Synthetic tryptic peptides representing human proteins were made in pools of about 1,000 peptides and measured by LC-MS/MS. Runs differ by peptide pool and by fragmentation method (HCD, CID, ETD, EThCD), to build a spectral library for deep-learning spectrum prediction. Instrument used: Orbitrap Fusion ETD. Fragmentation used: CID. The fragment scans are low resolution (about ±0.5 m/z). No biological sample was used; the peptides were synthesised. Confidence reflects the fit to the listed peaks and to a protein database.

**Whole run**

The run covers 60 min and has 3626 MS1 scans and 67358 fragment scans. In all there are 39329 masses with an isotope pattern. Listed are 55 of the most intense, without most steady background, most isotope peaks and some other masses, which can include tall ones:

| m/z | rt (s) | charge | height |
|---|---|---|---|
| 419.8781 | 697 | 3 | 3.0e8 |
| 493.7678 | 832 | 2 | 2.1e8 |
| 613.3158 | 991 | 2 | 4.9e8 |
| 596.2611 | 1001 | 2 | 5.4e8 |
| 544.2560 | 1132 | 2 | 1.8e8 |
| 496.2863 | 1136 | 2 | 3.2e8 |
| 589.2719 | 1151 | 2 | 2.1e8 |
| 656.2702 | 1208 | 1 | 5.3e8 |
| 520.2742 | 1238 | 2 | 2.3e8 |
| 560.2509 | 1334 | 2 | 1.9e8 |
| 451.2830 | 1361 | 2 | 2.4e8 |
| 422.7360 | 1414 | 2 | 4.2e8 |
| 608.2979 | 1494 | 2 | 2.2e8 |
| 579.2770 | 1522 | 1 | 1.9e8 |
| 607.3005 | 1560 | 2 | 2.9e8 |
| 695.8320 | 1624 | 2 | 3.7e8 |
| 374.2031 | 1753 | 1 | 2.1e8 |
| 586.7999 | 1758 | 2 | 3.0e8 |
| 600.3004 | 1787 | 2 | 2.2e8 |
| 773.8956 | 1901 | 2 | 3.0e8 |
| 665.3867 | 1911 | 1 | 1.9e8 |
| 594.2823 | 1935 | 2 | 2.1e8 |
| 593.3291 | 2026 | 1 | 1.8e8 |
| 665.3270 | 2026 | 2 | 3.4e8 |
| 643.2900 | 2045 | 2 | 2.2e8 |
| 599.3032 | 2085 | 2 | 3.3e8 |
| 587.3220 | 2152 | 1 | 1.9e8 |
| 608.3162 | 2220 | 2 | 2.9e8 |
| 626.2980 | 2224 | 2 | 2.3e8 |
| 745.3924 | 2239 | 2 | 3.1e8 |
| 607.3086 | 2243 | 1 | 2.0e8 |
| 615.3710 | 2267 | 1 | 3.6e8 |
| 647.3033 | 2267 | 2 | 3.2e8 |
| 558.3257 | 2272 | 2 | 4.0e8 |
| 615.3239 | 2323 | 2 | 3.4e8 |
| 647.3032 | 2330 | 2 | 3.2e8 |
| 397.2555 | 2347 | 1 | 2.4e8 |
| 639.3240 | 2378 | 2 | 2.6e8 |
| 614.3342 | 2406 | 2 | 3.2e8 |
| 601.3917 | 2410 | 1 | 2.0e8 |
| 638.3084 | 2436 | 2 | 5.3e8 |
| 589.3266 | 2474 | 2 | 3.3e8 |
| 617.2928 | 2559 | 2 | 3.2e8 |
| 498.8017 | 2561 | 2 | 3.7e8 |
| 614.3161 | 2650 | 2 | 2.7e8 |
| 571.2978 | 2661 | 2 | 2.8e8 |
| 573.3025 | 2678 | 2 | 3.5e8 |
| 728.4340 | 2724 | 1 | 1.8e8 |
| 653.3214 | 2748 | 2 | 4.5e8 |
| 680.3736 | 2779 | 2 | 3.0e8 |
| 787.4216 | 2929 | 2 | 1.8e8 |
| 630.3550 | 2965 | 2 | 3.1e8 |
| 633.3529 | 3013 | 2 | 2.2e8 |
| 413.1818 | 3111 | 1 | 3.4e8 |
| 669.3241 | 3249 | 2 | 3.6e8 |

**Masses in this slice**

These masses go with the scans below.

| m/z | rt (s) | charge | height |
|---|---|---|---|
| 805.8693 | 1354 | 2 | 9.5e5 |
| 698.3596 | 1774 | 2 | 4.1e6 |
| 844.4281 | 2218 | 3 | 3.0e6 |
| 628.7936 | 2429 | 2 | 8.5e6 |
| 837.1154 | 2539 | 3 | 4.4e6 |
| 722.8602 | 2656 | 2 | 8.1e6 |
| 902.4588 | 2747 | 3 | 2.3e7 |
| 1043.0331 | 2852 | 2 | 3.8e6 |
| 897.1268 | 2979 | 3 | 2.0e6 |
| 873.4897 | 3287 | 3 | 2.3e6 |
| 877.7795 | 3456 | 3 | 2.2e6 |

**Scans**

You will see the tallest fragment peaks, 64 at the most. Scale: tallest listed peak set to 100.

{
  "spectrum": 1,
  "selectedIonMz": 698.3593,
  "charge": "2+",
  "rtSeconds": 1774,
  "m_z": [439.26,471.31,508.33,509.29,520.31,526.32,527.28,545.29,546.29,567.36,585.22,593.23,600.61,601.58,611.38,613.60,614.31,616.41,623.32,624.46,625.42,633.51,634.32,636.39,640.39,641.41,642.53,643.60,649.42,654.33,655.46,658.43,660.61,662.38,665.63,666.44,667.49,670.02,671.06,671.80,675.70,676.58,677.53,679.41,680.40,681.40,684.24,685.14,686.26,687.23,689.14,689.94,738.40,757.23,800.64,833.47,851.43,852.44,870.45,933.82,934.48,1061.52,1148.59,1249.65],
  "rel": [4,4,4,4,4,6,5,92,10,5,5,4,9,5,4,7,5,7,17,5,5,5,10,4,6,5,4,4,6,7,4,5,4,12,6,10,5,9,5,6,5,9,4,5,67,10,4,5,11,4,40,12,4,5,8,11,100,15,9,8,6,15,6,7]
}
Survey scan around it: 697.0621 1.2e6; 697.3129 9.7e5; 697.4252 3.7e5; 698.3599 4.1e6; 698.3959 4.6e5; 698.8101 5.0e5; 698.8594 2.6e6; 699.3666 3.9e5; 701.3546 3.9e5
Peak assignments: y5 = 545.29; y6 +I = 658.43; y8 +PD = 870.45; b4 = 439.26; b5 +S = 526.32; b6 +P = 623.32; b7 +D = 738.40; b8 +I = 851.43; b10 +PL = 1061.52; b11 +S = 1148.59; b12 +T = 1249.65; y6-H2O = 640.39; b5-H2O = 508.33; b8-H2O = 833.47; precursor-H2O(2+) = 689.14; y5 isotope = 546.29; b6 isotope = 624.46
Assignment: ISHTSPDIPLSTQ, almost certain

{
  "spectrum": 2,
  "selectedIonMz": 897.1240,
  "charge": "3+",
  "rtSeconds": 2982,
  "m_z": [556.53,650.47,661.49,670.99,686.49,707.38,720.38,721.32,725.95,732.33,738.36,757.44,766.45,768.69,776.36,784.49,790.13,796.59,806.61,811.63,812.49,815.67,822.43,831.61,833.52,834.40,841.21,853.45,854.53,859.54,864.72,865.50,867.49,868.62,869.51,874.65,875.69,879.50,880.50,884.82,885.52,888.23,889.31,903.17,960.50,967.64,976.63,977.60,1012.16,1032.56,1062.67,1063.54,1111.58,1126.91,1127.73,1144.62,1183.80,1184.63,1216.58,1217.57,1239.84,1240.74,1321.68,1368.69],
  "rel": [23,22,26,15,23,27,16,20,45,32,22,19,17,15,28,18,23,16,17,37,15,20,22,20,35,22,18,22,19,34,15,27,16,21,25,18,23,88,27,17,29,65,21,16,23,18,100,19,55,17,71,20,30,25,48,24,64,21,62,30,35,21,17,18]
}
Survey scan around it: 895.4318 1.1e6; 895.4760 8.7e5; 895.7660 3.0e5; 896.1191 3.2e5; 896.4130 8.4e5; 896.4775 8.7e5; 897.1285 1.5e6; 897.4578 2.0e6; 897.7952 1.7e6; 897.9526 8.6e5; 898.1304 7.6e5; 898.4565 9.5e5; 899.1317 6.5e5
Peak assignments: y6 = 707.38; y7 +D = 822.43; y9 +PL = 1032.56; y11 +PS = 1216.58; y13(2+) +PH = 725.95; y17(2+) = 903.17; y18(2+) +F = 976.63; y19(2+) +A = 1012.16; y20(2+) +T = 1062.67; y21(2+) +E = 1126.91; y22(2+) +L = 1183.80; y24(3+) +PI = 859.54; b7 = 738.36; b8 +F = 885.52; b7-H2O = 720.38; b8-H2O = 867.49; b12 or y23(2+) = 1239.84; y11 isotope = 1217.57
Assignment: LPILETAFPAGEPHPSPLDSIMSNR, almost certain

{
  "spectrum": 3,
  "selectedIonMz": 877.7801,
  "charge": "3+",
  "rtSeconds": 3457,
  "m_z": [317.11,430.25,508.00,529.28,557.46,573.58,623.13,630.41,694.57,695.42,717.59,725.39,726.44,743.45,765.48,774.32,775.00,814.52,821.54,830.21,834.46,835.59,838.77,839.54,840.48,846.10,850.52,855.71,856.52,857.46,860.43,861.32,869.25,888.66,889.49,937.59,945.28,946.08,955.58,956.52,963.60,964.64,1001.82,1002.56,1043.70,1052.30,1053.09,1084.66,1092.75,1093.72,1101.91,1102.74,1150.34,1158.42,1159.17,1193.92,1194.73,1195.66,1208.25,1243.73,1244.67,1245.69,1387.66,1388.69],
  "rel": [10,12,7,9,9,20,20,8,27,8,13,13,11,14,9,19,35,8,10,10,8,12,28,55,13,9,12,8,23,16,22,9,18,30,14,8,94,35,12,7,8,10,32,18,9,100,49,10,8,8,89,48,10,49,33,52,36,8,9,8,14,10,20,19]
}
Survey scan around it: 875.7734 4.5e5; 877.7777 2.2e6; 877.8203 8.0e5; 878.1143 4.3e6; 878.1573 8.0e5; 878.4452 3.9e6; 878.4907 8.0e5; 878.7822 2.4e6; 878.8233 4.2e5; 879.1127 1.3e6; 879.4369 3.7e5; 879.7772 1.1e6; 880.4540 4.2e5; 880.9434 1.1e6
Peak assignments: y7 = 821.54; y9 +AA = 963.60; y14(2+) = 717.59; y15(2+) +N = 774.32; y16(2+) +E = 838.77; y17(2+) +V = 888.66; y18(2+) +L = 945.28; y19(2+) +L = 1001.82; y20(2+) +T = 1052.30; y21(2+) +V = 1101.91; y22(2+) +L = 1158.42; y23(2+) +A = 1193.92; b3 +NMA = 317.11; b4 +L = 430.25; b5 +V = 529.28; b6 +T = 630.41; b7 +L = 743.45; b8 +L = 856.52; b9 +V = 955.58; b10 +E = 1084.66; y15-H2O(2+) = 765.48; y21-H2O(2+) = 1092.75; b7-H2O = 725.39; b9-H2O = 937.59; b8 isotope = 857.46; b9 isotope = 956.52
Assignment: NMALVTLLVENGADVQAAAHGDFFK, almost certain

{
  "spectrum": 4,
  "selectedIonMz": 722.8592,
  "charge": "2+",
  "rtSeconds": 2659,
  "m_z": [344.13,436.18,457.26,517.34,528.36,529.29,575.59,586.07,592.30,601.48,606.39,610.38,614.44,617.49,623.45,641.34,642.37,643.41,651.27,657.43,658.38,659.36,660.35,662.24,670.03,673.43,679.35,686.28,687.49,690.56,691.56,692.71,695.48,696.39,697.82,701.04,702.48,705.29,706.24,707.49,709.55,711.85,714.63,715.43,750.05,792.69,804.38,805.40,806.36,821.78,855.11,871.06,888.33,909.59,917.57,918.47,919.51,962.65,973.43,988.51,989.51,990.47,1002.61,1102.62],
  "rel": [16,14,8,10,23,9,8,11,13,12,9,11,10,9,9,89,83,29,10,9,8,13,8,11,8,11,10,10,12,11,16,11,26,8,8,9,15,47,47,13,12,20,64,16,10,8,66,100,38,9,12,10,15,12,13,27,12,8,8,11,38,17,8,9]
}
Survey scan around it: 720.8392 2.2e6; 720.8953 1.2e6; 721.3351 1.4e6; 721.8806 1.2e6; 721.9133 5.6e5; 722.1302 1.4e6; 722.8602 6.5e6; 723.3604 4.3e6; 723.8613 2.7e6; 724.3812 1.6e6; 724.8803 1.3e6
Peak assignments: y6 = 804.38; y7 +L = 917.57; y8 +A = 988.51; b3 +DDI = 344.13; b4 +I = 457.26; b5 +A = 528.36; y5 or b6 = 641.34; b5 isotope = 529.29
Assignment: DDIIALYPQLM[Oxidation]H, less likely

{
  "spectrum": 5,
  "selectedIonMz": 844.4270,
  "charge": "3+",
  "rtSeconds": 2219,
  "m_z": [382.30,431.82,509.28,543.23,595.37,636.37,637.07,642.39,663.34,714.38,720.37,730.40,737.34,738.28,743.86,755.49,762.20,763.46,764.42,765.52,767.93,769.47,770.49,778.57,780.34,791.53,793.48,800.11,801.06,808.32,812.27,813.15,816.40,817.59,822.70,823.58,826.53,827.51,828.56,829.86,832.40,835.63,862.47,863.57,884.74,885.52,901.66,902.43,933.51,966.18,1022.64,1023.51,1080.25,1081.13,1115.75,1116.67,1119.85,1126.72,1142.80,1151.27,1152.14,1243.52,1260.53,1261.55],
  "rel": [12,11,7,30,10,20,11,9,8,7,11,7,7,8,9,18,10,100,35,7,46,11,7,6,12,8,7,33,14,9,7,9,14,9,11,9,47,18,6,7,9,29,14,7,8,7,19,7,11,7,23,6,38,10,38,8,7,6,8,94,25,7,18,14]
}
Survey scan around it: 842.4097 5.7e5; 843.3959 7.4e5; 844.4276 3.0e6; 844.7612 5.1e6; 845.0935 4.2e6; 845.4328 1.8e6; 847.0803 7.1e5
Peak assignments: y5 = 595.37; y7 +PA = 763.46; y7(2+) = 382.30; y8 +V = 862.47; y8(2+) = 431.82; y9 +A = 933.51; y12(2+) +PQL = 636.37; y15(2+) +SNL = 793.48; y17(2+) +DT = 901.66; y19(2+) +NQ = 1022.64; y20(2+) +D = 1080.25; y21(2+) +A = 1115.75; y22(2+) +A = 1151.27; y22(3+) = 767.93; b7 = 730.40; b12 = 1260.53; b15(2+) +PQL = 800.11; b12-NH3 = 1243.52; b16-H2O(2+) = 826.53; b16(2+) or y16-NH3(2+) = 835.63; y7 isotope = 764.42; y8 isotope = 863.57; b12 isotope = 1261.55
Assignment: MVAADNQDTSNLPQLAVPAPRVSH, highly likely

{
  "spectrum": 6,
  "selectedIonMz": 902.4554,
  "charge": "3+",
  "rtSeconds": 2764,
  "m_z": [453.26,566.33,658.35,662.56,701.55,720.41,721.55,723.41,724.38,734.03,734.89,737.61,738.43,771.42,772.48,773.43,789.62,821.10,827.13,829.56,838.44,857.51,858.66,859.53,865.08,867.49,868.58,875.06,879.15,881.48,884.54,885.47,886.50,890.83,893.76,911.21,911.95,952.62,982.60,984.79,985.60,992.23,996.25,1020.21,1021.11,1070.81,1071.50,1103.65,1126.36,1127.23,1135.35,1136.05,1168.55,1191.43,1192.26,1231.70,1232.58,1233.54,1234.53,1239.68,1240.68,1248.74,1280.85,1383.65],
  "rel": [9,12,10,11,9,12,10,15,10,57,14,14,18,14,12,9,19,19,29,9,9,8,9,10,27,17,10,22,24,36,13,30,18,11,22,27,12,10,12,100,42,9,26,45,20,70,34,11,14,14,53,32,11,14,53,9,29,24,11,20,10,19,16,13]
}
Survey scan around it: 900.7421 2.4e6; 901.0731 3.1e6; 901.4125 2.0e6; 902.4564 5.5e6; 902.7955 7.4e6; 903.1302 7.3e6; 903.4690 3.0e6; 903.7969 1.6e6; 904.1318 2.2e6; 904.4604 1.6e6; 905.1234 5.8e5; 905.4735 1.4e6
Relative to scan 2, this peptide measures about 15.99 Da heavier. The peaks in common include scan 2's b7 and b8. Moved by the same mass, divided by the ion's charge: that scan's y6 to 723.41, y7 to 838.44, y11 to 1232.58, y13(2+) to 734.03, y17(2+) to 911.21.
Peak assignments: y6 = 723.41; y7 +D = 838.44; y11 = 1232.58; y13(2+) +PH = 734.03; y15(2+) +GE = 827.13; y17(2+) +PA = 911.21; y18(2+) +F = 984.79; y19(2+) +A = 1020.21; y20(2+) +T = 1070.81; y22(2+) +LE = 1191.43; y24(3+) +PI = 865.08; b5 = 566.33; b7 +TA = 738.43; b8 +F = 885.47; b9 +P = 982.60; b12 +AGE = 1239.68; b14(2+) +PH = 737.61; b16(2+) +PS = 829.56; b19(2+) +PLD = 992.23; b7-H2O = 720.41; b8-H2O = 867.49; y10 or y21(2+) = 1135.35; b8-H2O isotope = 868.58; b8 isotope = 886.50; y11 isotope = 1233.54; b12 isotope = 1240.68
Assignment: LPILETAFPAGEPHPSPLDSIM[Oxidation]SNR, almost certain

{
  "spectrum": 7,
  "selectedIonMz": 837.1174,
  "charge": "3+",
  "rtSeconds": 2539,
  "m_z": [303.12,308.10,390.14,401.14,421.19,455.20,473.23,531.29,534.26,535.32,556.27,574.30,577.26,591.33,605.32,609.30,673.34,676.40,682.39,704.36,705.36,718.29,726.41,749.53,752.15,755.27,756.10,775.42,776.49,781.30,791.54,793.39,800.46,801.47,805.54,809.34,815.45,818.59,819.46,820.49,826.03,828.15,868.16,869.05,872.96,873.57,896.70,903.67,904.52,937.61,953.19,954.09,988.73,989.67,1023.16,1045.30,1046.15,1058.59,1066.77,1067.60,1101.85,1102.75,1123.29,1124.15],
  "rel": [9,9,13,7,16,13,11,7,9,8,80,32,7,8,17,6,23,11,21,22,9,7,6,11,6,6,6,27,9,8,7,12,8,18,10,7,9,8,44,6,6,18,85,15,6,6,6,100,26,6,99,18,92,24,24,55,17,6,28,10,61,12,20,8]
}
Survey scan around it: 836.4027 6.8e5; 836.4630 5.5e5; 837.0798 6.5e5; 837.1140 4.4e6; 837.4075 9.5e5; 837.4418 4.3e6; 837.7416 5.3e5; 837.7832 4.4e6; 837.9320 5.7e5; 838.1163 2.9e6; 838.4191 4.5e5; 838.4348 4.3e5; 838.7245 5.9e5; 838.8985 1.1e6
Peak assignments: y7 = 718.29; y10 +QLV = 1058.59; y14(2+) = 755.27; y16(2+) +GA = 819.46; y17(2+) +P = 868.16; y18(2+) +A = 903.67; y19(2+) +V = 953.19; y20(2+) +A = 988.73; y21(2+) +L = 1045.30; y22(2+) +L = 1101.85; b2 +FC[Carbamidomethyl] = 308.10; b3 +L = 421.19; b4 +L = 534.26; b5 +A = 605.32; b6 +V = 704.36; b7 +A = 775.42; b14(2+) = 726.41; b17(2+) +QLV = 896.70; y8-NH3 = 800.46; b6 isotope = 705.36; b7 isotope = 776.49
Assignment: FC[Carbamidomethyl]LLAVAPGAHSQVQLVQSGAEVK, highly likely

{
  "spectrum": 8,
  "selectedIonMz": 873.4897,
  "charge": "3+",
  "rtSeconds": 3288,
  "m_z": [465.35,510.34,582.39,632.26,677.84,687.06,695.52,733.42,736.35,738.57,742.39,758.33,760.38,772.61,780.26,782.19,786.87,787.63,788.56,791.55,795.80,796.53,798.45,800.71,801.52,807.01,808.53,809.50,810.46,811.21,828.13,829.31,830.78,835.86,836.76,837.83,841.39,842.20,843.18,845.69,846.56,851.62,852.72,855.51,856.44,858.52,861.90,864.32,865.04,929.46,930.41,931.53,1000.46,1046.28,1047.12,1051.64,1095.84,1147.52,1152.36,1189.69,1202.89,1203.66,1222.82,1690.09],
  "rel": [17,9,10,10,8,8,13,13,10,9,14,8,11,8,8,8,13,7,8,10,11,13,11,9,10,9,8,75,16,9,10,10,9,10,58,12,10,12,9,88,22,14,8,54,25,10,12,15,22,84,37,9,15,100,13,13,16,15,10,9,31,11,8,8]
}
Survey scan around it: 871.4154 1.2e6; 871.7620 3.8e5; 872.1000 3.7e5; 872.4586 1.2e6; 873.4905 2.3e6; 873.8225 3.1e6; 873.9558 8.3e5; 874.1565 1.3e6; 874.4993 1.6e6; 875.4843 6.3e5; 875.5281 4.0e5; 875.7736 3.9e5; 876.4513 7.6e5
Peak assignments: y5 = 632.26; y6 +T = 733.42; y8 +PV = 929.46; y8(2+) = 465.35; y9 +A = 1000.46; y10 +F = 1147.52; y19(2+) = 1046.28; y20(2+) +V = 1095.84; y21(2+) +L = 1152.36; y22(2+) +T = 1202.89; b8 = 851.62; b13(2+) = 687.06; b14(2+) +V = 736.35; b15(2+) +F = 809.50; b16 +A = 1690.09; b16(2+) = 845.69; b23(2+) = 1222.82; b5-H2O = 510.34; b13-H2O(2+) = 677.84; b16-H2O(2+) = 836.76; b8 isotope = 852.72; y8 isotope = 930.41
Assignment: TLTLVPLLGVHEVVFAPVTEEQAR, almost certain

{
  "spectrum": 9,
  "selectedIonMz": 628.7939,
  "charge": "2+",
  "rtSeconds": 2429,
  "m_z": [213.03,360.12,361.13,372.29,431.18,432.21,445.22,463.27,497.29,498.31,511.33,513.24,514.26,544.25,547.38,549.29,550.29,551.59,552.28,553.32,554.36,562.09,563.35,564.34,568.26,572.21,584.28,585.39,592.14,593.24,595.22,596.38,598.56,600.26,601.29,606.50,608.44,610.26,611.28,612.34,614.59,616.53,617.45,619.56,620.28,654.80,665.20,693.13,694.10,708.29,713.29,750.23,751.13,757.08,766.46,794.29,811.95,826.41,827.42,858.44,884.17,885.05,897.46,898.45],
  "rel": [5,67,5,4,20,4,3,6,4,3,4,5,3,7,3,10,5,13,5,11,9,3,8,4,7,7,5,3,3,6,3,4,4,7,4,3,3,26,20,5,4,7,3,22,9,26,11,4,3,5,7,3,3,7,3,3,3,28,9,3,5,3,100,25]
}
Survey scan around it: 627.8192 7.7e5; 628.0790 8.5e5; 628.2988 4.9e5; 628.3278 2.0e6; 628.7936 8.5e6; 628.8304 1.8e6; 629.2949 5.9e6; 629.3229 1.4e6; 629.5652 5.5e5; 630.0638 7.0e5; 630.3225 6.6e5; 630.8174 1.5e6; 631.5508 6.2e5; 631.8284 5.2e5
Peak assignments: y3 +PDE = 360.12; y4 +A = 431.18; y5 +L = 544.25; b5 = 584.28; b6 +E = 713.29; b7 +L = 826.41; b8 +A = 897.46; precursor-H2O(2+) = 619.56; y3 isotope = 361.13; y4 isotope = 432.21; b7 isotope = 827.42; b8 isotope = 898.45
Assignment: HADFLELAPDE, almost certain

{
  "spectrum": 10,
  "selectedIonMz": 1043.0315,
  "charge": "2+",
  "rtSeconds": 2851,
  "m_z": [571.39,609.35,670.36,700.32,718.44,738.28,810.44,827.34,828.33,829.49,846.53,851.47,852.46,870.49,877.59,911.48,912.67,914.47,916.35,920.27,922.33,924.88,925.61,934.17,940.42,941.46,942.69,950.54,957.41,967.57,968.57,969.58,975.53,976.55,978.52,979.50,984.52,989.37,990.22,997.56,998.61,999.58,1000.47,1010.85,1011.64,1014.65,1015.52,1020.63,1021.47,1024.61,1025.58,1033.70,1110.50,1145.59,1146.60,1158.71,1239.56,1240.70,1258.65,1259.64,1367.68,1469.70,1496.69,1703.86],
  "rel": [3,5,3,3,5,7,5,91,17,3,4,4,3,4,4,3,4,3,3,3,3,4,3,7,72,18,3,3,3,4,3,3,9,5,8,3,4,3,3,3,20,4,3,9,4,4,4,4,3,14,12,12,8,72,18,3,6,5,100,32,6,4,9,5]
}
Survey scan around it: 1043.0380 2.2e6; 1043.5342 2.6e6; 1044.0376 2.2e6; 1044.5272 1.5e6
Peak assignments: y7 = 827.34; y8 +L = 940.42; y10 +GI = 1110.50; y11 +E = 1239.56; y12 +K = 1367.68; y13 +E = 1496.69; b6 = 718.44; b7 +K = 846.53; b8 +E = 975.53; b10 +GI = 1145.59; b11 +L = 1258.65; b13 +PN = 1469.70; b15 +SF = 1703.86; b17(2+) +YE = 998.61; y8-H2O = 922.33; b5-H2O = 571.39; b6-H2O = 700.32; b8-H2O = 957.41; b9-H2O = 1014.65; b9-NH3 = 1015.52; y7 isotope = 828.33; y8 isotope = 941.46; b8 isotope = 976.55; b10 isotope = 1146.60; b11 isotope = 1259.64
Assignment: LFQSIEKEGILPNSFYEA, almost certain

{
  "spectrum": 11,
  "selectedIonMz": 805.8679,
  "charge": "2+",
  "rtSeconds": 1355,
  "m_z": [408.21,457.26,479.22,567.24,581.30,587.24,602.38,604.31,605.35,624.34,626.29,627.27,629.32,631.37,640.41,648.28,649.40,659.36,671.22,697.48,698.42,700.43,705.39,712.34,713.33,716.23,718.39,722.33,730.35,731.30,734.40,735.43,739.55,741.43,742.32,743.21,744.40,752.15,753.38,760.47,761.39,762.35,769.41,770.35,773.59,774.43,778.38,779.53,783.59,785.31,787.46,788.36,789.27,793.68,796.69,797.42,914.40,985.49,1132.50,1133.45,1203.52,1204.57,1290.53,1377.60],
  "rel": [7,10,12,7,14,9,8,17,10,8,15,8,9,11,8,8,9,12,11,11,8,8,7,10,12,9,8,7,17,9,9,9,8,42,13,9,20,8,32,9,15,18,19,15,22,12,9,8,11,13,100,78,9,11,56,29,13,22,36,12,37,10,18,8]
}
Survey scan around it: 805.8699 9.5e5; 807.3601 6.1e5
Peak assignments: y4 = 408.21; y5 +A = 479.22; y6 +F = 626.29; b6 = 785.31; b7 +E = 914.40; b8 +A = 985.49; b9 +F = 1132.50; b10 +A = 1203.52; b10(2+) = 602.38; b11 +S = 1290.53; b12 +S = 1377.60; b13(2+) +Q = 753.38; precursor-H2O(2+) = 796.69; b9 isotope = 1133.45; b10 isotope = 1204.57
Assignment: LQREEEEAFASSQS, almost certain

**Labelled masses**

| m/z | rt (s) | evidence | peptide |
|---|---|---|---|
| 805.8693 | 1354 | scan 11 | LQREEEEAFASSQS |
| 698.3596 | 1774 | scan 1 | ISHTSPDIPLSTQ |
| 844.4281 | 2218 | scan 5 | MVAADNQDTSNLPQLAVPAPRVSH |
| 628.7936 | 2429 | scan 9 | HADFLELAPDE |
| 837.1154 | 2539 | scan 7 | FC[Carbamidomethyl]LLAVAPGAHSQVQLVQSGAEVK |
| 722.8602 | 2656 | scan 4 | DDIIALYPQLM[Oxidation]H (only a guess) |
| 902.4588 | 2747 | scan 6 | LPILETAFPAGEPHPSPLDSIM[Oxidation]SNR |
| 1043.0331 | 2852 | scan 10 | LFQSIEKEGILPNSFYEA |
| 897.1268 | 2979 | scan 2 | LPILETAFPAGEPHPSPLDSIMSNR |
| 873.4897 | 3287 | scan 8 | TLTLVPLLGVHEVVFAPVTEEQAR |
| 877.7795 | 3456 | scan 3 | NMALVTLLVENGADVQAAAHGDFFK |